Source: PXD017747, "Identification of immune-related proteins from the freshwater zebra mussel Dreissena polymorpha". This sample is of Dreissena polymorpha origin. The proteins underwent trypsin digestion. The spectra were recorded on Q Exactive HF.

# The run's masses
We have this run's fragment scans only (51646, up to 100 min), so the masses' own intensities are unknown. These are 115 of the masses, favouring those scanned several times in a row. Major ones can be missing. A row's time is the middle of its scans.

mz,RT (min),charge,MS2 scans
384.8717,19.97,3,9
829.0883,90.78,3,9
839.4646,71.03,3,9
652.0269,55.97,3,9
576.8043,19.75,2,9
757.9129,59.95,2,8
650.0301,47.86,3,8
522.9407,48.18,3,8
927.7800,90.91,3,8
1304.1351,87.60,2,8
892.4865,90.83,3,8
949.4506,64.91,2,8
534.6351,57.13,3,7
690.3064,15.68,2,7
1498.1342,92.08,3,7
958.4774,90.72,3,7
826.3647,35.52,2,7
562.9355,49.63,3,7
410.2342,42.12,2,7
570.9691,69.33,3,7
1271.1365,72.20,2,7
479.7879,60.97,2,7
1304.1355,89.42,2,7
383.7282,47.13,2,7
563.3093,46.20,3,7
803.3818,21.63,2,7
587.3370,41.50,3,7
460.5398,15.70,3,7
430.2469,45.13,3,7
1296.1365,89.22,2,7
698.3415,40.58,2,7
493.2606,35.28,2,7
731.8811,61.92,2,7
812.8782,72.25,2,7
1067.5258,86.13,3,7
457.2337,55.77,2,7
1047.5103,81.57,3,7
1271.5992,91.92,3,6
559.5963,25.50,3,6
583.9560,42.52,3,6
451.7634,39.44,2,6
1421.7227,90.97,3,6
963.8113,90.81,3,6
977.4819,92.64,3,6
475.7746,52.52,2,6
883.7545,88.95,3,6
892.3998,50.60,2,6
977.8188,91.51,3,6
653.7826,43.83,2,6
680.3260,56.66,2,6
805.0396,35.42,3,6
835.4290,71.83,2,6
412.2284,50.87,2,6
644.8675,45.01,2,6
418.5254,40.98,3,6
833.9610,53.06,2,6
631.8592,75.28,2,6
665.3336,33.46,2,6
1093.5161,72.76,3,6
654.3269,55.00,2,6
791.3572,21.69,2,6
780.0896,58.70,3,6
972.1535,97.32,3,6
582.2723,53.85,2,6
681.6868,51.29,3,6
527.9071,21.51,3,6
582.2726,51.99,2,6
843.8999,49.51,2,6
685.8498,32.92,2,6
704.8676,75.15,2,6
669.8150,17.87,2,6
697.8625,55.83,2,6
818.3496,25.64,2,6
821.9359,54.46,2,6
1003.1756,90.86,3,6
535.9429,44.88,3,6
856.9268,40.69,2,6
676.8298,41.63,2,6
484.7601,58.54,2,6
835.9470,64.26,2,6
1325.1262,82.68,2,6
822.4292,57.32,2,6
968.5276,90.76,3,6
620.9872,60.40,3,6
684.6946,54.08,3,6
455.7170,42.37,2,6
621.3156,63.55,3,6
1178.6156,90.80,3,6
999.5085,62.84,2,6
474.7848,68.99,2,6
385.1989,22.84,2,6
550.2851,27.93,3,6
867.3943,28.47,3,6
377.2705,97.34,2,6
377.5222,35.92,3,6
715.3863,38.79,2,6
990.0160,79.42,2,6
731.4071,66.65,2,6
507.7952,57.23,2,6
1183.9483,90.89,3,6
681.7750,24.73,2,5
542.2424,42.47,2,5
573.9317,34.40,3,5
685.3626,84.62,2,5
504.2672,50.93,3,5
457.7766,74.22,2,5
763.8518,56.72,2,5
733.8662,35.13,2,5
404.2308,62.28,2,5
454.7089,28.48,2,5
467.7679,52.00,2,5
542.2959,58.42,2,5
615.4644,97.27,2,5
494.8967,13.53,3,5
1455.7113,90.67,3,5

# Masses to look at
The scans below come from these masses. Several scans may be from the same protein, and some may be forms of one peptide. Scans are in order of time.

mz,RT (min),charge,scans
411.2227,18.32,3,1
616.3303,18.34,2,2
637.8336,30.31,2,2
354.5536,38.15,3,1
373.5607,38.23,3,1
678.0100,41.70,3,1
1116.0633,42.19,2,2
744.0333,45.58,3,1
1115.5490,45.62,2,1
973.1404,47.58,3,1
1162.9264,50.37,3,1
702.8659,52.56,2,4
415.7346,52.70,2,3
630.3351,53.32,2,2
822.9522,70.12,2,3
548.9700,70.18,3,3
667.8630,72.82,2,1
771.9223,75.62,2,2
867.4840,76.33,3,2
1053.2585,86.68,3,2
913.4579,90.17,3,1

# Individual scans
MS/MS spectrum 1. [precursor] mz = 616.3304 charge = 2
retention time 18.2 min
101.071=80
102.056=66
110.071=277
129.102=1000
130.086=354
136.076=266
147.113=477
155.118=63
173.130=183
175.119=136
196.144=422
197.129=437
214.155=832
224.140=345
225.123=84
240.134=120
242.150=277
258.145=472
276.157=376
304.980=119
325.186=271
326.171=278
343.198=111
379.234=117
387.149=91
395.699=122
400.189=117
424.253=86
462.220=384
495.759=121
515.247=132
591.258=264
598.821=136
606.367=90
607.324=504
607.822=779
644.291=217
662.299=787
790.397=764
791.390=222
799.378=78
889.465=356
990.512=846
Best candidate: QLTVKAEGEEK
Match probability: 99%
Other candidates: nothing close
From: Uncharacterized protein (DPMN_108715, A0A9D4K9F4)
Marked peaks: 101.071 = a1+, 102.056 = E immonium, 129.102 = y1-H2O+, 130.086 = y1-NH3+, 147.113 = y1+, 214.155 = a2+, 224.140 = b2-H2O+, 225.123 = b2-NH3+, 242.150 = b2+, 258.145 = y2-H2O+, 276.157 = y2+, 325.186 = b3-H2O+, 326.171 = b3-NH3+, 343.198 = b3+, 387.149 = AEGE internal, 395.699 = y7++, 424.253 = b4-H2O+, 462.220 = y4+, 495.759 = y9++, 591.258 = y5+, 607.324 = prec-H2O++, 607.822 = prec-NH3++, 644.291 = y6-H2O+, 662.299 = y6+, 790.397 = y7+, 889.465 = y8+, 990.512 = y9+

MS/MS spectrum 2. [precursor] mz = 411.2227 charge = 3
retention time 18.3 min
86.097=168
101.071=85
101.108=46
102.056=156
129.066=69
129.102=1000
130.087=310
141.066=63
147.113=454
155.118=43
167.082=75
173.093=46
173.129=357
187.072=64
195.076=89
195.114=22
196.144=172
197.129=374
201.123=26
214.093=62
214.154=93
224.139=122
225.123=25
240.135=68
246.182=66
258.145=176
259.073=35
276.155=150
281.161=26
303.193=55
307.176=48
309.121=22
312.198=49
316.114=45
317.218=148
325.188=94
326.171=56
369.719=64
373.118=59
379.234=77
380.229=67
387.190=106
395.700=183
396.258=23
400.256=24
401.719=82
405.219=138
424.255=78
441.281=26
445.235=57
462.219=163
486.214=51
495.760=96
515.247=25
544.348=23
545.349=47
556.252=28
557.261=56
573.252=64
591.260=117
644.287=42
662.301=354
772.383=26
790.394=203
Same neutral mass as scan 1, at another charge and at about the same time. Shared peaks include scan 1's y1+, y2+, y4+, y5+, y6+, y7+, y7++ and y9++.
Best candidate: QLTVKAEGEEK
Match probability: 99%
Other candidates: nothing close
From: Uncharacterized protein (DPMN_108715, A0A9D4K9F4)
Marked peaks: 86.097 = L/I immonium, 101.071 = a1+, 101.108 = K immonium, 102.056 = E immonium, 129.102 = y1-H2O+, 130.087 = y1-NH3+, 147.113 = y1+, 173.129 = TV-CO internal, 187.072 = EG internal, 201.123 = TV internal, 214.154 = a2+, 224.139 = b2-H2O+, 225.123 = b2-NH3+, 258.145 = y2-H2O+, 276.155 = y2+, 312.198 = b6-H2O++, 316.114 = EGE internal, 325.188 = b3-H2O+, 326.171 = b3-NH3+, 387.190 = y3-H2O+, 395.700 = y7++, 400.256 = TVKA internal, 405.219 = prec-H2O+++, 424.255 = b4-H2O+, 445.235 = y8++, 462.219 = y4+, 495.760 = y9++, 573.252 = y5-H2O+, 591.260 = y5+, 644.287 = y6-H2O+, 662.301 = y6+, 772.383 = y7-H2O+, 790.394 = y7+

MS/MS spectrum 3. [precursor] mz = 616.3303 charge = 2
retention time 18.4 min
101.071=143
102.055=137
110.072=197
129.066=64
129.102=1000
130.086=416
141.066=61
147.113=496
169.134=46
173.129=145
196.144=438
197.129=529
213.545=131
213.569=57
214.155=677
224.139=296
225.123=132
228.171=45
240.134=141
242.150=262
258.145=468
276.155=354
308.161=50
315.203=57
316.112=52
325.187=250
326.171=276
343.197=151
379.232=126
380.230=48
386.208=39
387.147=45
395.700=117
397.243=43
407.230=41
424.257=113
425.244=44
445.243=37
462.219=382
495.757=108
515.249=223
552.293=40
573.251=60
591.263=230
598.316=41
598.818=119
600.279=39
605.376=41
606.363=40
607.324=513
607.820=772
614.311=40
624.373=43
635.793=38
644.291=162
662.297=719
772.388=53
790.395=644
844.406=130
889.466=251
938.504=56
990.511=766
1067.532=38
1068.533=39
The same precursor as scan 1 and at about the same time. The peaks in common include that scan's y4+, y5+, y6+, y7+, y7++, y8+, y9+ and y9++.
Best candidate: QLTVKAEGEEK
Match probability: 99%
Other candidates: nothing close
From: Uncharacterized protein (DPMN_108715, A0A9D4K9F4)
Marked peaks: 101.071 = a1+, 102.055 = E immonium, 129.102 = y1-H2O+, 130.086 = y1-NH3+, 147.113 = y1+, 214.155 = a2+, 224.139 = b2-H2O+, 225.123 = b2-NH3+, 228.171 = VK internal, 242.150 = b2+, 258.145 = y2-H2O+, 276.155 = y2+, 315.203 = a3+, 316.112 = EGE internal, 325.187 = b3-H2O+, 326.171 = b3-NH3+, 343.197 = b3+, 387.147 = AEGE internal, 395.700 = y7++, 424.257 = b4-H2O+, 425.244 = b4-NH3+, 462.219 = y4+, 495.757 = y9++, 573.251 = y5-H2O+, 591.263 = y5+, 607.324 = prec-H2O++, 607.820 = prec-NH3++, 624.373 = b6-NH3+, 644.291 = y6-H2O+, 662.297 = y6+, 772.388 = y7-H2O+, 790.395 = y7+, 889.466 = y8+, 990.511 = y9+, 1067.532 = b10-H2O+, 1068.533 = b10-H2O+ 13C

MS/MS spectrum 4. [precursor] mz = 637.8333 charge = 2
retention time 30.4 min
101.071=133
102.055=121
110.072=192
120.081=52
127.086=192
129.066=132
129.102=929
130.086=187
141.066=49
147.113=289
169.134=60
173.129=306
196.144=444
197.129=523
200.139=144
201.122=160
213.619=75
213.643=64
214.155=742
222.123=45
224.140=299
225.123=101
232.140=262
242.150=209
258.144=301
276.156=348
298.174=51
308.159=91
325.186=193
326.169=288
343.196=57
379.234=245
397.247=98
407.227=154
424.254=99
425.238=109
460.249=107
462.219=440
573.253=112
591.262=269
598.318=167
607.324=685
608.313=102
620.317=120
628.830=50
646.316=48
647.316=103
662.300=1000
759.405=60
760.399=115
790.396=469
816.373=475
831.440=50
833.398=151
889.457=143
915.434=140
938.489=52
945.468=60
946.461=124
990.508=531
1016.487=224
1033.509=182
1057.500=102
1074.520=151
Relative to scan 2, this peptide measures about 43.01 Da heavier. Shared peaks include scan 2's y1+, y2+, y4+, y5+ and y6+. Shifted by that mass: scan 2's y7+ to 833.398.
Best candidate: QLTVK(carb)AEGEEK
Match probability: 90%
Other candidates: nothing close
From: Uncharacterized protein (DPMN_108715, A0A9D4K9F4)
Marked peaks: 101.071 = a1+, 102.055 = E immonium, 129.102 = y1-H2O+, 130.086 = y1-NH3+, 147.113 = y1+, 173.129 = TV-CO internal, 201.122 = TV internal, 214.155 = a2+, 224.140 = b2-H2O+, 225.123 = b2-NH3+, 242.150 = b2+, 258.144 = y2-H2O+, 276.156 = y2+, 325.186 = b3-H2O+, 326.169 = b3-NH3+, 343.196 = b3+, 407.227 = b7++, 424.254 = b4-H2O+, 425.238 = b4-NH3+, 462.219 = y4+, 573.253 = y5-H2O+, 591.262 = y5+, 628.830 = prec-H2O++, 662.300 = y6+, 816.373 = y7-NH3+, 833.398 = y7+, 915.434 = y8-NH3+, 1016.487 = y9-NH3+, 1033.509 = y9+

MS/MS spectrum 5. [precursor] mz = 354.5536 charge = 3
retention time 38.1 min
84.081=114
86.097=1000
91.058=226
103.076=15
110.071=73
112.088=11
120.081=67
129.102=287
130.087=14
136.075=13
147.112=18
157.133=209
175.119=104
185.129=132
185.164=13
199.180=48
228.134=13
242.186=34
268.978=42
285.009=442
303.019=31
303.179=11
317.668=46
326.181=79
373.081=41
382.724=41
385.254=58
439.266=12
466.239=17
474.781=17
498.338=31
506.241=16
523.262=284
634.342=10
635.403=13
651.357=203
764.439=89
Best candidate: IALLKGYQR
Match probability: 99%
Other candidates: nothing close
From: Uncharacterized protein (DPMN_108715, A0A9D4K9F4)
Marked peaks: 84.081 = K-NH3 immonium, 86.097 = L/I immonium, 112.088 = R-NH3 immonium, 136.075 = Y immonium, 157.133 = a2+, 175.119 = y1+, 185.129 = b2+, 242.186 = LK internal, 303.179 = y2+, 317.668 = y5-NH3++, 326.181 = y5++, 382.724 = y6++, 439.266 = y7++, 466.239 = y3+, 474.781 = y8++, 523.262 = y4+, 651.357 = y5+, 764.439 = y6+

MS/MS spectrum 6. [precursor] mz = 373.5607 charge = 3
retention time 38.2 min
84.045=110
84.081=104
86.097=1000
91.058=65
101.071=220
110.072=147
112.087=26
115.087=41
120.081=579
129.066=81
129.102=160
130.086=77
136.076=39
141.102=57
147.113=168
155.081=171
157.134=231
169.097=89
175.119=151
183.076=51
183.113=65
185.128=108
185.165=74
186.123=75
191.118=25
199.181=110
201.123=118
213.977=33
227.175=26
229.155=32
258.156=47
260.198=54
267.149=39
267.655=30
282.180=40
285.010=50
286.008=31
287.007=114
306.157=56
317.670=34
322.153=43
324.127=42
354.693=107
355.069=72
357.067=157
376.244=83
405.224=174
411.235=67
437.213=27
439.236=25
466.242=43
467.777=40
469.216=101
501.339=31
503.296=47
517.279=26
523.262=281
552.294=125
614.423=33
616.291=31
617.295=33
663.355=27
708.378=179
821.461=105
Relative to scan 5, the neutral mass is about 57.02 Da heavier. Recurring here: that scan's b2+, y1+, y3+ and y4+. Shifted by that mass, divided by the ion's charge: that scan's y5+ to 708.378, y5++ to 354.693, y6+ to 821.461, y6++ to 411.235, y7++ to 467.777.
Best candidate: IALLK(cam)GYQR
Match probability: 90%
Other candidates: nothing close
From: Uncharacterized protein (DPMN_108715, A0A9D4K9F4)
Marked peaks: 84.045 = Q-NH3 immonium, 86.097 = L/I immonium, 101.071 = Q immonium, 112.087 = R-NH3 immonium, 136.076 = Y immonium, 157.134 = a2+, 175.119 = y1+, 185.128 = b2+, 354.693 = y5++, 411.235 = y6++, 466.242 = y3+, 467.777 = y7++, 503.296 = y8++, 523.262 = y4+, 708.378 = y5+, 821.461 = y6+

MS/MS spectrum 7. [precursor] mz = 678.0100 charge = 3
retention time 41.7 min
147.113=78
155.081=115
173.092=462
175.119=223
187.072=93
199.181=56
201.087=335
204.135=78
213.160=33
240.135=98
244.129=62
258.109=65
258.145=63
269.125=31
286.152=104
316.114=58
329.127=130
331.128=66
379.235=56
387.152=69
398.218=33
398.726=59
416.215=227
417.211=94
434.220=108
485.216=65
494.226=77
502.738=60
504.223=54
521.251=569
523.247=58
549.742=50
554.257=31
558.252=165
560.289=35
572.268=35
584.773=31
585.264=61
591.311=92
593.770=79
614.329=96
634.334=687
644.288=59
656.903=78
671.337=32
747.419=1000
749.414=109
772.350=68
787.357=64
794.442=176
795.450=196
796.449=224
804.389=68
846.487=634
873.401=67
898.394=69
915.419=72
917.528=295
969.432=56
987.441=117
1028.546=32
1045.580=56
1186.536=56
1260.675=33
Best candidate: AEGEEKQTNQAVLISMQR
Match probability: 99%
Other candidates: nothing close
From: Uncharacterized protein (DPMN_108715, A0A9D4K9F4)
Marked peaks: 173.092 = a2+, 175.119 = y1+, 187.072 = EG internal, 201.087 = b2+, 213.160 = VL internal, 240.135 = EK-H2O internal, 258.109 = b3+, 258.145 = EK internal, 286.152 = y2-NH3+, 316.114 = EGE internal, 387.152 = b4+, 434.220 = y3+, 485.216 = b9-H2O++, 494.226 = b9++, 504.223 = y4-NH3+, 521.251 = y4+, 549.742 = b10-NH3++, 558.252 = b10++, 584.773 = b11-H2O++, 585.264 = b11-NH3++, 593.770 = b11++, 634.334 = y5+, 644.288 = b6+, 747.419 = y6+, 772.350 = b7+, 846.487 = y7+, 873.401 = b8+, 917.528 = y8+, 969.432 = b9-H2O+, 987.441 = b9+, 1028.546 = y9-NH3+, 1045.580 = y9+, 1186.536 = b11+, 1260.675 = y11+

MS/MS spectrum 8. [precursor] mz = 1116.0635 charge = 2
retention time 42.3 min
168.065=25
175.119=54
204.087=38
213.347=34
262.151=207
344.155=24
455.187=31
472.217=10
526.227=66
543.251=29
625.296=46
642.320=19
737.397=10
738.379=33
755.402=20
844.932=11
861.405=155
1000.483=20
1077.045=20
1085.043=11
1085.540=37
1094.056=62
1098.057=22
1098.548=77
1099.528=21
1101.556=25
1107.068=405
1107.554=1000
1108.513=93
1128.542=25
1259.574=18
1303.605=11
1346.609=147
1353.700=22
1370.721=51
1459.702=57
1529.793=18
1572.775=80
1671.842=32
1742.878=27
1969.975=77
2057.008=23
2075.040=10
Best candidate: QTNQAVLISMQRPGSQTESR
Match probability: 90%
Other candidates: nothing close
From: Uncharacterized protein (DPMN_108715, A0A9D4K9F4)
Marked peaks: 175.119 = y1+, 262.151 = y2+, 344.155 = b3+, 455.187 = b4-NH3+, 472.217 = b4+, 526.227 = b5-NH3+, 543.251 = b5+, 625.296 = b6-NH3+, 642.320 = b6+, 737.397 = b7-H2O+, 738.379 = b7-NH3+, 755.402 = b7+, 844.932 = y15++, 861.405 = y8+, 1000.483 = y9-NH3+, 1107.554 = prec-NH3++, 1128.542 = y10-NH3+, 1259.574 = y11-NH3+, 1346.609 = y12-NH3+, 1353.700 = b12-NH3+, 1370.721 = b12+, 1459.702 = y13-NH3+, 1572.775 = y14-NH3+, 1671.842 = y15-NH3+, 1742.878 = y16-NH3+, 1969.975 = b18+, 2057.008 = b19+

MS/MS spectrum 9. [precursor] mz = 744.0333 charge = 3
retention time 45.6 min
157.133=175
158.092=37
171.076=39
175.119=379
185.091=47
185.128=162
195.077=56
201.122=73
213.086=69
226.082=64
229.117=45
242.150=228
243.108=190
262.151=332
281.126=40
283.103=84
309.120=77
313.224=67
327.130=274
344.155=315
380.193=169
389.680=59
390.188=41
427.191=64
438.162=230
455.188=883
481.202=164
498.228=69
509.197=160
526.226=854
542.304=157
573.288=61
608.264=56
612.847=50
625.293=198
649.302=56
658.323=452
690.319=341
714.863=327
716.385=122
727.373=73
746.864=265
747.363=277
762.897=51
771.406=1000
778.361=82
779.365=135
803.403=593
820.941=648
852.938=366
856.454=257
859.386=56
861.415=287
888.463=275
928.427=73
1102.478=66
Relative to scan 8, this peptide measures about 1.03 Da lighter. The peaks in common include scan 8's y1+, y2+ and y8+.
Best candidate: (pyro)-QTNQAVLISM(ox)QRPGSQTESR
Match probability: 99%
Other candidates: nothing close
From: Uncharacterized protein (DPMN_108715, A0A9D4K9F4)
Marked peaks: 158.092 = y1-NH3+, 175.119 = y1+, 185.091 = a2+, 195.077 = b2-H2O+, 201.122 = IS internal, 213.086 = b2+, 243.108 = NQ internal, 262.151 = y2+, 309.120 = b3-H2O+, 327.130 = b3+, 344.155 = TNQ internal, 427.191 = a4+, 438.162 = b4-NH3+, 455.188 = b4+, 498.228 = a5+, 509.197 = b5-NH3+, 526.226 = b5+, 573.288 = y10++, 608.264 = b6-NH3+, 625.293 = b6+, 658.323 = y12-CH4SO++, 690.319 = y12++, 714.863 = y13-CH4SO++, 746.864 = y13++, 747.363 = y13++ 13C, 771.406 = y14-CH4SO++, 803.403 = y14++, 820.941 = y15-CH4SO++, 852.938 = y15++, 856.454 = y16-CH4SO++, 861.415 = y8+, 888.463 = y16++

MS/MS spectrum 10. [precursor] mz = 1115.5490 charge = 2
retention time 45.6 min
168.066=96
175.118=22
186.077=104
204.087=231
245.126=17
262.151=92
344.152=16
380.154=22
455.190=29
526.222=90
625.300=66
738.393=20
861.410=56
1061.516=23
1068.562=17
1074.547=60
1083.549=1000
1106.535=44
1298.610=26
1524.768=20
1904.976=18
Best candidate: QTNQ(-nh3)AVLISM(ox)QRPGSQTESR
Match probability: 15%
Other candidates: QTN(-nh3)QAVLISM(ox)QRPGSQTESR, probability 15%; other, probability 70%
Localization is not certain.
From: Uncharacterized protein (DPMN_108715, A0A9D4K9F4), if the peptide is right
Marked peaks (top candidate): 175.118 = y1+, 245.126 = y2-NH3+, 262.151 = y2+, 344.152 = b3+, 455.190 = b4+, 526.222 = b5+, 625.300 = b6+, 861.410 = y8+, 1083.549 = prec-CH4SO++, 1106.535 = prec-H2O++

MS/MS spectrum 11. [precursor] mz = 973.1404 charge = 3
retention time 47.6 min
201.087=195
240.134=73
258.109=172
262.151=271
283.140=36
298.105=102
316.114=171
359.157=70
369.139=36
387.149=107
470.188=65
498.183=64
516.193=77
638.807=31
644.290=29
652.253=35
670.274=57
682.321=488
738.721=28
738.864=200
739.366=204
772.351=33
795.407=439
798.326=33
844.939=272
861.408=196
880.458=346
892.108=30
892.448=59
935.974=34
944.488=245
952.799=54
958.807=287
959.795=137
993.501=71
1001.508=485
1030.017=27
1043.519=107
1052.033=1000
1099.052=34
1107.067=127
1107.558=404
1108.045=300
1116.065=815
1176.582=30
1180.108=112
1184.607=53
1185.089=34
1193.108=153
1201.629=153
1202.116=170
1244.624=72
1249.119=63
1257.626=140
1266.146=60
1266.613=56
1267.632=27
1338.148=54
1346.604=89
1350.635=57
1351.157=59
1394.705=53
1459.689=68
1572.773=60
Relative to scan 8, this peptide measures about 686.29 Da heavier. The peaks in common include that scan's y2+, y8+ and y15++.
Best candidate: AEGEEK(carb)QTNQAVLISMQRPGSQTESR
Match probability: 90%
Other candidates: nothing close
From: Uncharacterized protein (DPMN_108715, A0A9D4K9F4)
Marked peaks: 201.087 = b2+, 258.109 = b3+, 262.151 = y2+, 298.105 = EGE-H2O internal, 316.114 = EGE internal, 359.157 = a4+, 369.139 = b4-H2O+, 387.149 = b4+, 498.183 = b5-H2O+, 516.193 = b5+, 638.807 = y11++, 670.274 = b6-NH3+, 682.321 = y12++, 738.864 = y13++, 739.366 = y13++ 13C, 795.407 = y14++, 798.326 = b7-NH3+, 844.939 = y15++, 861.408 = y8+, 880.458 = y16++, 935.974 = y17-NH3++, 944.488 = y17++, 1001.508 = y18++, 1043.519 = y19-NH3++, 1052.033 = y19++, 1107.067 = y20-H2O++, 1107.558 = y20-NH3++, 1116.065 = y20++, 1193.108 = y21-NH3++, 1257.626 = y22-NH3++, 1346.604 = y12-NH3+, 1459.689 = y13-NH3+, 1572.773 = y14-NH3+

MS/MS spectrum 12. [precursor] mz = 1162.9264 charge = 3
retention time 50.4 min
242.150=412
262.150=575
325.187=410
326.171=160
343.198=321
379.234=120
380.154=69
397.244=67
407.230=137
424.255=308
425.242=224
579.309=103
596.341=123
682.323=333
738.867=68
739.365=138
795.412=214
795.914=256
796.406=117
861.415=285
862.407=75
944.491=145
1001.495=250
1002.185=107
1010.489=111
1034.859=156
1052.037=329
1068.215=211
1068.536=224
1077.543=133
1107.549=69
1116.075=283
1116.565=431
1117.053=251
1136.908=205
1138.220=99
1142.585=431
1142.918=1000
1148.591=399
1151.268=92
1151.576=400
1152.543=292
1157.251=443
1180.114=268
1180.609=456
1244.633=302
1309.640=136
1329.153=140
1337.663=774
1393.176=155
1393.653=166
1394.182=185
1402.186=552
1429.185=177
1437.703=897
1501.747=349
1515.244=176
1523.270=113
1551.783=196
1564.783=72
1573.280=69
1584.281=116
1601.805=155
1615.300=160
Relative to scan 11, this peptide measures about 569.36 Da heavier. The peaks in common include scan 11's y2+, y8+, y12++, y13++, y14++, y17++, y19++ and y20++.
Best candidate: QLTVK(carb)AEGEEKQTNQAVLISMQRPGSQTESR
Match probability: 90%
Other candidates: nothing close
From: Uncharacterized protein (DPMN_108715, A0A9D4K9F4)
Marked peaks: 242.150 = b2+, 262.150 = y2+, 325.187 = b3-H2O+, 326.171 = b3-NH3+, 343.198 = b3+, 407.230 = b7++, 424.255 = b4-H2O+, 425.242 = b4-NH3+, 596.341 = b5-NH3+, 682.323 = y12++, 738.867 = y13++, 795.412 = y14++, 795.914 = y14++ 13C, 861.415 = y8+, 944.491 = y17++, 1052.037 = y19++, 1107.549 = y20-NH3++, 1116.075 = y20++, 1157.251 = prec-NH3+++, 1180.114 = y21++, 1180.609 = y21++ 13C, 1244.633 = y22++, 1329.153 = y24-NH3++, 1337.663 = y24++, 1393.176 = y25-H2O++, 1402.186 = y25++, 1429.185 = y26-NH3++, 1437.703 = y26++, 1523.270 = y27++

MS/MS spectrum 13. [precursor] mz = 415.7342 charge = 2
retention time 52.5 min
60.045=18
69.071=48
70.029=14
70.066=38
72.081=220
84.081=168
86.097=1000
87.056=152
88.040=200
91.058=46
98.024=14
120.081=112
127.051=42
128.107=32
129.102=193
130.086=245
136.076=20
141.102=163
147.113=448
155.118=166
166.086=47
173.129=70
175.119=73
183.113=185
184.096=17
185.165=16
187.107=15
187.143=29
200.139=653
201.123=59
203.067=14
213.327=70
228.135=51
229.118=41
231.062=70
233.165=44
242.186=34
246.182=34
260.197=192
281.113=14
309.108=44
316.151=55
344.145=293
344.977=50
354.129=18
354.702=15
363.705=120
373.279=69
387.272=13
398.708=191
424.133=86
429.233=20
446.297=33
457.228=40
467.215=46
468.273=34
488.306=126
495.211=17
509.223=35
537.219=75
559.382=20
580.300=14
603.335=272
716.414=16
Best candidate: NIDDLIK
Match probability: 99%
Other candidates: nothing close
From: Uncharacterized protein (DPMN_108715, A0A9D4K9F4)
Marked peaks: 84.081 = K-NH3 immonium, 86.097 = L/I immonium, 87.056 = a1+, 88.040 = D immonium, 129.102 = y1-H2O+, 130.086 = y1-NH3+, 147.113 = y1+, 200.139 = a2+, 201.123 = ID-CO internal, 203.067 = DD-CO internal, 228.135 = b2+, 229.118 = ID internal, 231.062 = DD internal, 242.186 = y2-H2O+, 260.197 = y2+, 344.145 = IDD internal, 373.279 = y3+, 457.228 = IDDL internal, 488.306 = y4+, 603.335 = y5+, 716.414 = y6+

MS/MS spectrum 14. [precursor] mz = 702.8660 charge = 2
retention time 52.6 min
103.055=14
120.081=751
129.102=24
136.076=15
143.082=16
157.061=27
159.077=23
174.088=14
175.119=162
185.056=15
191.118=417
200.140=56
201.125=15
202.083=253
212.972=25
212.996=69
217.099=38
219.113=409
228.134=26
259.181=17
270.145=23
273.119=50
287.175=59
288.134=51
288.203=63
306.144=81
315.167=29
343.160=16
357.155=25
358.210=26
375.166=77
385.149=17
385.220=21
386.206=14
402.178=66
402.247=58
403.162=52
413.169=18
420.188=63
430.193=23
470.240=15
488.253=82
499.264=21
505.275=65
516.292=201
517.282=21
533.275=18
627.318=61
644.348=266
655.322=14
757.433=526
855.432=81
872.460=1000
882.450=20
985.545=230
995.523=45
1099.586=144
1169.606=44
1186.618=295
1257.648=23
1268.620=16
Best candidate: FASNIDLQNNIR
Match probability: 99%
Other candidates: nothing close
From: Uncharacterized protein (DPMN_108715, A0A9D4K9F4)
Marked peaks: 120.081 = F immonium, 159.077 = AS internal, 174.088 = SN-CO internal, 175.119 = y1+, 191.118 = a2+, 200.140 = NI-CO internal, 202.083 = SN internal, 219.113 = b2+, 228.134 = NI internal, 273.119 = ASN internal, 288.134 = b3-H2O+, 288.203 = y2+, 306.144 = b3+, 315.167 = SNI internal, 343.160 = NID internal, 385.220 = y3-NH3+, 386.206 = ASNI internal, 402.178 = b4-H2O+, 402.247 = y3+, 403.162 = b4-NH3+, 420.188 = b4+, 430.193 = SNID internal, 470.240 = LQNN internal, 499.264 = y4-NH3+, 505.275 = a5+, 516.292 = y4+, 533.275 = b5+, 627.318 = y5-NH3+, 644.348 = y5+, 757.433 = y6+, 855.432 = y7-NH3+, 872.460 = y7+, 985.545 = y8+, 1099.586 = y9+, 1186.618 = y10+, 1257.648 = y11+

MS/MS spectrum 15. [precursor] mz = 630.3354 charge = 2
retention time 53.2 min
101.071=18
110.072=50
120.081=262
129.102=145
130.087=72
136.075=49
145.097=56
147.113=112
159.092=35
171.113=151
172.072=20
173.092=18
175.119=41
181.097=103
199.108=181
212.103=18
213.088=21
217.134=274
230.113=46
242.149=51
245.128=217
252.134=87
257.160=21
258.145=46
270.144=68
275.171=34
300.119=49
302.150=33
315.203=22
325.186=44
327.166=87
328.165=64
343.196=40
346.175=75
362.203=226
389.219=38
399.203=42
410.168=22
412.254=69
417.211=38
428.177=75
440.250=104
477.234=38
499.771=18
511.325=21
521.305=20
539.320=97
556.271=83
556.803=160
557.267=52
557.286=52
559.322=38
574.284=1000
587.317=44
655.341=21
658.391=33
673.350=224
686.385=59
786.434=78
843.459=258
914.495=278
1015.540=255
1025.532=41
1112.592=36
Best candidate: FPTAGLVPDSQK
Match probability: 99%
Other candidates: nothing close
From: Uncharacterized protein (DPMN_108715, A0A9D4K9F4)
Marked peaks: 101.071 = Q immonium, 120.081 = F immonium, 129.102 = y1-H2O+, 130.087 = y1-NH3+, 145.097 = TA-CO internal, 147.113 = y1+, 171.113 = GL internal, 173.092 = TA internal, 181.097 = PT-H2O internal, 199.108 = PT internal, 212.103 = TAG-H2O internal, 213.088 = PD internal, 217.134 = a2+, 230.113 = TAG internal, 242.149 = AGL internal, 245.128 = b2+, 252.134 = PTA-H2O internal, 257.160 = y2-H2O+, 258.145 = y2-NH3+, 270.144 = PTA internal, 275.171 = y2+, 300.119 = PDS internal, 327.166 = PTAG internal, 328.165 = b3-H2O+, 343.196 = TAGL internal, 346.175 = b3+, 362.203 = y3+, 389.219 = a4+, 399.203 = b4-H2O+, 417.211 = b4+, 428.177 = PDSQ internal, 440.250 = PTAGL internal, 477.234 = y4+, 539.320 = PTAGLV internal, 556.271 = y5-H2O+, 556.803 = y11++, 559.322 = a6+, 574.284 = y5+, 587.317 = b6+, 655.341 = y6-H2O+, 658.391 = a7+, 673.350 = y6+, 686.385 = b7+, 786.434 = y7+, 843.459 = y8+, 914.495 = y9+, 1015.540 = y10+, 1112.592 = y11+

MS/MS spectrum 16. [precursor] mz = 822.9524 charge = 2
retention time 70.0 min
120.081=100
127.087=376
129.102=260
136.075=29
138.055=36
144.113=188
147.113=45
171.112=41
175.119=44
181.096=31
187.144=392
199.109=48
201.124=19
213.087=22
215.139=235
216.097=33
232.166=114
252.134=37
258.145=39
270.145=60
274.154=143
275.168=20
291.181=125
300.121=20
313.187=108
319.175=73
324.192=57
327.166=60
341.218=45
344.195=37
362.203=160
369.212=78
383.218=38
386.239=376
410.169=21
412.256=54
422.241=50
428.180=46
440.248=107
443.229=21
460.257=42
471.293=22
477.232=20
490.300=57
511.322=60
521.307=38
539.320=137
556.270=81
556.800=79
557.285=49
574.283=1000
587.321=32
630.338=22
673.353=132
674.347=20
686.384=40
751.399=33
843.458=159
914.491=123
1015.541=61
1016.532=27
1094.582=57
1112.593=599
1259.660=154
Against scan 15, this peptide measures about 385.23 Da heavier. Recurring here: scan 15's y4+, y5+, y6+, y8+, y9+, y10+, y11+ and y11++.
Best candidate: TIK(carb)FPTAGLVPDSQK
Match probability: 90%
Other candidates: nothing close
From: Uncharacterized protein (DPMN_108715, A0A9D4K9F4)
Marked peaks: 120.081 = F immonium, 129.102 = y1-H2O+, 147.113 = y1+, 171.112 = GL internal, 181.096 = PT-H2O internal, 187.144 = a2+, 199.109 = PT internal, 213.087 = PD internal, 215.139 = b2+, 216.097 = SQ internal, 252.134 = PTA-H2O internal, 258.145 = y2-NH3+, 270.145 = PTA internal, 275.168 = y2+, 291.181 = K(carb)F-CO internal, 300.121 = PDS internal, 319.175 = K(carb)F internal, 327.166 = PTAG internal, 341.218 = AGLV internal, 344.195 = y3-H2O+, 362.203 = y3+, 369.212 = b3-NH3+, 386.239 = b3+, 428.180 = PDSQ internal, 440.248 = PTAGL internal, 477.232 = y4+, 539.320 = PTAGLV internal, 556.270 = y5-H2O+, 556.800 = y11++, 574.283 = y5+, 630.338 = y12++, 673.353 = y6+, 843.458 = y8+, 914.491 = y9+, 1015.541 = y10+, 1094.582 = y11-H2O+, 1112.593 = y11+, 1259.660 = y12+

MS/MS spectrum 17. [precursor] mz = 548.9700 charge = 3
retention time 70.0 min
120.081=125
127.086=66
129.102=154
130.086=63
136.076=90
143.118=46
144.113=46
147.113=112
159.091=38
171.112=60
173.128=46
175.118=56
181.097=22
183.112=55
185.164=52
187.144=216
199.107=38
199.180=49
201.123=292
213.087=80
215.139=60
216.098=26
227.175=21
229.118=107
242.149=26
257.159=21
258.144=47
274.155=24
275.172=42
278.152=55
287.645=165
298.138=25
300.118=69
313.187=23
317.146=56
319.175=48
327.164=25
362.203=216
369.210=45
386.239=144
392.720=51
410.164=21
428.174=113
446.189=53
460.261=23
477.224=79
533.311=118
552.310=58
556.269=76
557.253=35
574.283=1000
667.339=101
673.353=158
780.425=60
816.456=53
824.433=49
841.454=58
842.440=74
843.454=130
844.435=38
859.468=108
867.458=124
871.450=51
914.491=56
The same neutral mass as scan 16, at another charge and at about the same time. Recurring here: scan 16's y1+, y2+, y3+, y4+, y5+, y6+, y8+ and y9+.
Best candidate: TIK(carb)FPTAGLVPDSQK
Match probability: 90%
Other candidates: nothing close
From: Uncharacterized protein (DPMN_108715, A0A9D4K9F4)
Marked peaks: 120.081 = F immonium, 129.102 = y1-H2O+, 130.086 = y1-NH3+, 143.118 = GL-CO internal, 147.113 = y1+, 171.112 = GL internal, 181.097 = PT-H2O internal, 187.144 = a2+, 199.107 = PT internal, 213.087 = PD internal, 215.139 = b2+, 216.098 = SQ internal, 242.149 = AGL internal, 257.159 = y2-H2O+, 258.144 = y2-NH3+, 275.172 = y2+, 287.645 = y5++, 300.118 = PDS internal, 319.175 = K(carb)F internal, 327.164 = PTAG internal, 362.203 = y3+, 369.210 = b3-NH3+, 386.239 = b3+, 392.720 = b7-H2O++, 428.174 = PDSQ internal, 477.224 = y4+, 533.311 = b4+, 556.269 = y5-H2O+, 557.253 = y5-NH3+, 574.283 = y5+, 673.353 = y6+, 841.454 = b8-H2O+, 842.440 = b8-NH3+, 843.454 = y8+, 859.468 = b8+, 914.491 = y9+

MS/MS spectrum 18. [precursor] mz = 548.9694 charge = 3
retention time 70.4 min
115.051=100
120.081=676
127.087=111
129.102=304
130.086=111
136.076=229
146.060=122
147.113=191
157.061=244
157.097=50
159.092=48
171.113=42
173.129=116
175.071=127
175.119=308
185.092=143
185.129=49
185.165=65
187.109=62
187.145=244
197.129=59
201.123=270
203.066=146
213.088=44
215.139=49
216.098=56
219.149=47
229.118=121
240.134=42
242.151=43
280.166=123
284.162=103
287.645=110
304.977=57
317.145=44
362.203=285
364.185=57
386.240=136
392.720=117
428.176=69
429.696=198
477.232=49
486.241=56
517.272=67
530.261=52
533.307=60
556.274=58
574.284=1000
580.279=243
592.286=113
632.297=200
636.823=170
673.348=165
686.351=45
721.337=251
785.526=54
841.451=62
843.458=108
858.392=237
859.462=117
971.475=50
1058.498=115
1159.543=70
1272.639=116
Same precursor as scan 17 and at about the same time. Recurring here: that scan's b8+, y1+, y3+, y4+, y5+, y5++, y6+ and y8+.
Best candidate: TIK(carb)FPTAGLVPDSQK
Match probability: 90%
Other candidates: nothing close
From: Uncharacterized protein (DPMN_108715, A0A9D4K9F4)
Marked peaks: 120.081 = F immonium, 129.102 = y1-H2O+, 130.086 = y1-NH3+, 147.113 = y1+, 171.113 = GL internal, 175.071 = DS-CO internal, 185.092 = PD-CO internal, 187.145 = a2+, 197.129 = b2-H2O+, 203.066 = DS internal, 213.088 = PD internal, 215.139 = b2+, 216.098 = SQ internal, 242.151 = AGL internal, 287.645 = y5++, 362.203 = y3+, 386.240 = b3+, 392.720 = b7-H2O++, 428.176 = PDSQ internal, 477.232 = y4+, 533.307 = b4+, 556.274 = y5-H2O+, 574.284 = y5+, 673.348 = y6+, 841.451 = b8-H2O+, 843.458 = y8+, 859.462 = b8+

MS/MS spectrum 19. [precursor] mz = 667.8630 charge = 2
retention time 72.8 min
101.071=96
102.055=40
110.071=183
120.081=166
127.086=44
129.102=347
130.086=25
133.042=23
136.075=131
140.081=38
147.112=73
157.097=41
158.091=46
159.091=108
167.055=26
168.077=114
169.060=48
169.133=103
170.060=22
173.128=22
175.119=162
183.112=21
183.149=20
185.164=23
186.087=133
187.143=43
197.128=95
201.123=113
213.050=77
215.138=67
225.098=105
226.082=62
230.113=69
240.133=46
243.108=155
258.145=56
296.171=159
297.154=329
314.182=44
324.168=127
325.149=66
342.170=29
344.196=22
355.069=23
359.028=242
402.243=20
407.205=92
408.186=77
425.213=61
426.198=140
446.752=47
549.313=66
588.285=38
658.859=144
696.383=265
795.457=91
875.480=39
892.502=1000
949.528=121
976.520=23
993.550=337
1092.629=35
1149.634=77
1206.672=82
Best candidate: QGGVTPVFFNIR
Match probability: 99%
Other candidates: nothing close
From: Uncharacterized protein (DPMN_108715, A0A9D4K9F4)
Marked peaks: 101.071 = a1+, 120.081 = F immonium, 129.102 = GV-CO internal, 157.097 = GV internal, 158.091 = a2+, 168.077 = b2-H2O+, 169.060 = b2-NH3+, 169.133 = PV-CO internal, 173.128 = VT-CO internal, 175.119 = y1+, 183.112 = VT-H2O internal, 186.087 = b2+, 197.128 = PV internal, 201.123 = VT internal, 225.098 = b3-H2O+, 226.082 = b3-NH3+, 240.133 = GVT-H2O internal, 243.108 = b3+, 258.145 = GVT internal, 324.168 = b4-H2O+, 325.149 = b4-NH3+, 344.196 = PVF internal, 402.243 = y3+, 425.213 = b5-H2O+, 426.198 = b5-NH3+, 446.752 = y7++, 549.313 = y4+, 658.859 = prec-H2O++, 696.383 = y5+, 795.457 = y6+, 875.480 = y7-NH3+, 892.502 = y7+, 976.520 = y8-NH3+, 993.550 = y8+, 1092.629 = y9+, 1149.634 = y10+, 1206.672 = y11+

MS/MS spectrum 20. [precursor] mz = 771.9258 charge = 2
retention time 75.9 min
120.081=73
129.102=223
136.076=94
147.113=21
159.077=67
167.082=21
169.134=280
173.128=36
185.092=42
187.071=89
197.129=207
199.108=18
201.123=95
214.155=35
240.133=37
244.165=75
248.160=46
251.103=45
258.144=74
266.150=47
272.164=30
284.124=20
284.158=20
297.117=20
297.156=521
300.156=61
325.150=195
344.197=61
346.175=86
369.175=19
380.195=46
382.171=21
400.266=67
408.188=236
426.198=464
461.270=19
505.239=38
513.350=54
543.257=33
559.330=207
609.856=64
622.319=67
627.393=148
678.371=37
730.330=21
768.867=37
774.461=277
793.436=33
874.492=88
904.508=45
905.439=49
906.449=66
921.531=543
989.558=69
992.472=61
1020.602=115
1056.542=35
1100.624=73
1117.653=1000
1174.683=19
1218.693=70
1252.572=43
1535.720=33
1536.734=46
Best candidate: (pyro)-QGGVTPVFFNIRPK
Match probability: 99%
Other candidates: nothing close
From: Uncharacterized protein (DPMN_108715, A0A9D4K9F4)
Marked peaks: 120.081 = F immonium, 129.102 = y1-H2O+, 147.113 = y1+, 169.134 = PV-CO internal, 173.128 = VT-CO internal, 197.129 = PV internal, 199.108 = TP internal, 201.123 = VT internal, 240.133 = GVT-H2O internal, 244.165 = y2+, 258.144 = GVT internal, 297.156 = a4+, 325.150 = b4+, 344.197 = PVF internal, 400.266 = y3+, 408.188 = b5-H2O+, 426.198 = b5+, 461.270 = y7++, 505.239 = b6-H2O+, 513.350 = y4+, 559.330 = y9++, 609.856 = y10++, 622.319 = b7+, 627.393 = y5+, 774.461 = y6+, 904.508 = y7-NH3+, 921.531 = y7+, 1020.602 = y8+, 1100.624 = y9-NH3+, 1117.653 = y9+, 1218.693 = y10+

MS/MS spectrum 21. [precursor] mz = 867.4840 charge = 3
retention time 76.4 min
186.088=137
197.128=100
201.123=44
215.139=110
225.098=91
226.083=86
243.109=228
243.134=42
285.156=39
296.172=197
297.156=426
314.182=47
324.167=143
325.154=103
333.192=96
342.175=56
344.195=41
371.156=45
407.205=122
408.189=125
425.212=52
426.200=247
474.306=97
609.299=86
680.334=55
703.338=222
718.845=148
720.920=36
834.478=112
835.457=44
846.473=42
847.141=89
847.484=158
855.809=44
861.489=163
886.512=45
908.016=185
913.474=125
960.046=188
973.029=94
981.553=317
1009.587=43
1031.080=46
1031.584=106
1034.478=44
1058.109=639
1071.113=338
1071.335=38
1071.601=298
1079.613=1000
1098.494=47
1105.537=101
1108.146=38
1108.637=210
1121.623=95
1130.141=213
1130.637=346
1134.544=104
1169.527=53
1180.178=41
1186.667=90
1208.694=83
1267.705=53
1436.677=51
Best candidate: QGGVTPVFFNIRPK(carb)AVGVSEISVR
Match probability: 40%
Other candidates: other, probability 60%
From: Uncharacterized protein (DPMN_108715, A0A9D4K9F4), if the peptide is right
Marked peaks: 186.088 = b2+, 197.128 = PV internal, 201.123 = VT internal, 215.139 = EI-CO internal, 225.098 = b3-H2O+, 226.083 = b3-NH3+, 243.109 = b3+, 243.134 = EI internal, 314.182 = a4+, 324.167 = b4-H2O+, 325.154 = b4-NH3+, 342.175 = b4+, 344.195 = y3-NH3+, 425.212 = b5-H2O+, 426.200 = b5-NH3+, 474.306 = y4+, 720.920 = y13++, 834.478 = y15++, 846.473 = y8+, 861.489 = prec-H2O+++, 908.016 = y16++, 973.029 = y17-NH3++, 981.553 = y17++, 1031.080 = y18++, 1031.584 = y18++ 13C, 1071.113 = y19-NH3++, 1079.613 = y19++, 1121.623 = y20-NH3++, 1130.141 = y20++, 1130.637 = y20++ 13C, 1267.705 = y12-NH3+

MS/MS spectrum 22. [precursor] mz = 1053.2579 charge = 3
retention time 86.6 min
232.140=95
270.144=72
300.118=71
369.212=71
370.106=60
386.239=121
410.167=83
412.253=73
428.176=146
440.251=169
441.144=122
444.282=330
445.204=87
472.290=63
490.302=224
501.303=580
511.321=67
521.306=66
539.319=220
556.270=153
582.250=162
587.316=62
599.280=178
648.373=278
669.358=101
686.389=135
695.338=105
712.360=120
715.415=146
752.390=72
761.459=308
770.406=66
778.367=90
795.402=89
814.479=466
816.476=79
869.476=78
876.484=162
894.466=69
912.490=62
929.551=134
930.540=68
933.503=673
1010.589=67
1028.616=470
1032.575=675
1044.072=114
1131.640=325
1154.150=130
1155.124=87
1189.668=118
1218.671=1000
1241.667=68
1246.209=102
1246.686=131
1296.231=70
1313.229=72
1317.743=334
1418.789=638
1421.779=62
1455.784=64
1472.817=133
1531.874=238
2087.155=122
Best candidate: TIKFPTAGLVPDSQK(carb)ITVSVVGDLFGPSLK
Match probability: 90%
Other candidates: nothing close
From: Uncharacterized protein (DPMN_108715, A0A9D4K9F4)
Marked peaks: 270.144 = PTA internal, 300.118 = PDS internal, 386.239 = K(carb)IT internal, 428.176 = PDSQ internal, 440.251 = PTAGL internal, 444.282 = y4+, 472.290 = b4-H2O+, 490.302 = b4+, 501.303 = y5+, 539.319 = PTAGLV internal, 599.280 = PDSQK(carb) internal, 648.373 = y6+, 712.360 = PDSQK(carb)I internal, 761.459 = y7+, 876.484 = y8+, 929.551 = b9+, 933.503 = y9+, 1028.616 = b10+, 1032.575 = y10+, 1131.640 = y11+, 1218.671 = y12+, 1246.686 = b24-H2O++, 1317.743 = y13+, 1418.789 = y14+, 1455.784 = b14+, 1531.874 = y15+

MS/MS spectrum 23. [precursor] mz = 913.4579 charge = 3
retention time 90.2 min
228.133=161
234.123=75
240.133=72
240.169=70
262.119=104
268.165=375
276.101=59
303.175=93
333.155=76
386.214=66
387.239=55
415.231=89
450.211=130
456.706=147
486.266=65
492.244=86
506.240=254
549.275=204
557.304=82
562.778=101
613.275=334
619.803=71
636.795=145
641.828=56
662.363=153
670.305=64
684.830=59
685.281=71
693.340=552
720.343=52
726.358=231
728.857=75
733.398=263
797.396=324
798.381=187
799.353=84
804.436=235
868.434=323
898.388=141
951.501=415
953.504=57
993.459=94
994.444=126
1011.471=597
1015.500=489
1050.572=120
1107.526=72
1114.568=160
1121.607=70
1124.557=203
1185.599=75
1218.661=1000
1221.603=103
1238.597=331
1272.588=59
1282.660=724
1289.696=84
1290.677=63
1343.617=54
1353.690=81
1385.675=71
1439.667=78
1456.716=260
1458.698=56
Best candidate: IPDGTGEQNVLNFAPAVFAALYM(ox)QR
Match probability: 98%
Other candidates: nothing close
From: Uncharacterized protein (DPMN_108715, A0A9D4K9F4)
Marked peaks: 228.133 = LN internal, 234.123 = NF-CO internal, 240.133 = APA internal, 262.119 = NF internal, 268.165 = PAV internal, 276.101 = M(ox)Q internal, 303.175 = y2+, 333.155 = NFA internal, 386.214 = y3-CH4SO+, 415.231 = PAVF internal, 450.211 = y3+, 486.266 = PAVFA internal, 549.275 = y9-NH3++, 557.304 = PAVFAA internal, 613.275 = y4+, 641.828 = y11++, 662.363 = y5-CH4SO+, 670.305 = b7+, 726.358 = y5+, 733.398 = y6-CH4SO+, 797.396 = y6+, 804.436 = y7-CH4SO+, 868.434 = y7+, 951.501 = y8-CH4SO+, 993.459 = b10-H2O+, 994.444 = b10-NH3+, 1011.471 = b10+, 1015.500 = y8+, 1050.572 = y9-CH4SO+, 1107.526 = b11-NH3+, 1114.568 = y9+, 1121.607 = y10-CH4SO+, 1124.557 = b11+, 1185.599 = y10+, 1218.661 = y11-CH4SO+, 1238.597 = b12+, 1282.660 = y11+, 1289.696 = y12-CH4SO+, 1353.690 = y12+, 1385.675 = b13+, 1439.667 = b14-NH3+, 1456.716 = b14+

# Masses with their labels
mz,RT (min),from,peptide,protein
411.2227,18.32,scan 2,QLTVKAEGEEK,Uncharacterized protein (A0A9D4K9F4)
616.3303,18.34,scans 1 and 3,QLTVKAEGEEK,Uncharacterized protein (A0A9D4K9F4)
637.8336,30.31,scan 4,QLTVK(carb)AEGEEK,Uncharacterized protein (A0A9D4K9F4)
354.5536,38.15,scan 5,IALLKGYQR,Uncharacterized protein (A0A9D4K9F4)
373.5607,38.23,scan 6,IALLK(cam)GYQR,Uncharacterized protein (A0A9D4K9F4)
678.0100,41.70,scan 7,AEGEEKQTNQAVLISMQR,Uncharacterized protein (A0A9D4K9F4)
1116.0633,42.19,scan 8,QTNQAVLISMQRPGSQTESR,Uncharacterized protein (A0A9D4K9F4)
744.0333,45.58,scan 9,(pyro)-QTNQAVLISM(ox)QRPGSQTESR,Uncharacterized protein (A0A9D4K9F4)
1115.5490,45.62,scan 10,QTNQ(-nh3)AVLISM(ox)QRPGSQTESR (only a guess),"Uncharacterized protein (A0A9D4K9F4), if the peptide is right"
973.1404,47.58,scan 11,AEGEEK(carb)QTNQAVLISMQRPGSQTESR,Uncharacterized protein (A0A9D4K9F4)
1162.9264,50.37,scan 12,QLTVK(carb)AEGEEKQTNQAVLISMQRPGSQTESR,Uncharacterized protein (A0A9D4K9F4)
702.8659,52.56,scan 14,FASNIDLQNNIR,Uncharacterized protein (A0A9D4K9F4)
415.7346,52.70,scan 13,NIDDLIK,Uncharacterized protein (A0A9D4K9F4)
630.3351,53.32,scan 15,FPTAGLVPDSQK,Uncharacterized protein (A0A9D4K9F4)
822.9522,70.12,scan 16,TIK(carb)FPTAGLVPDSQK,Uncharacterized protein (A0A9D4K9F4)
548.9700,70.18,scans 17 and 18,TIK(carb)FPTAGLVPDSQK,Uncharacterized protein (A0A9D4K9F4)
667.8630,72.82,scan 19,QGGVTPVFFNIR,Uncharacterized protein (A0A9D4K9F4)
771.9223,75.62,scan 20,(pyro)-QGGVTPVFFNIRPK,Uncharacterized protein (A0A9D4K9F4)
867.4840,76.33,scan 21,QGGVTPVFFNIRPK(carb)AVGVSEISVR (only a guess),"Uncharacterized protein (A0A9D4K9F4), if the peptide is right"
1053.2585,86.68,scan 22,TIKFPTAGLVPDSQK(carb)ITVSVVGDLFGPSLK,Uncharacterized protein (A0A9D4K9F4)
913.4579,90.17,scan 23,IPDGTGEQNVLNFAPAVFAALYM(ox)QR,Uncharacterized protein (A0A9D4K9F4)

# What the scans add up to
- Scans 1, 2, 3, 4, 5, 6, 7, 8, 9, 11, 12, 13, 14, 15, 16, 17, 18, 19, 20, 22 and 23: 14 peptides of Uncharacterized protein (DPMN_108715, A0A9D4K9F4). These scans cover residues 881-894, 920-1012 and 1016-1036 of its 1146 residues. Scans 10 and 21 may belong here too.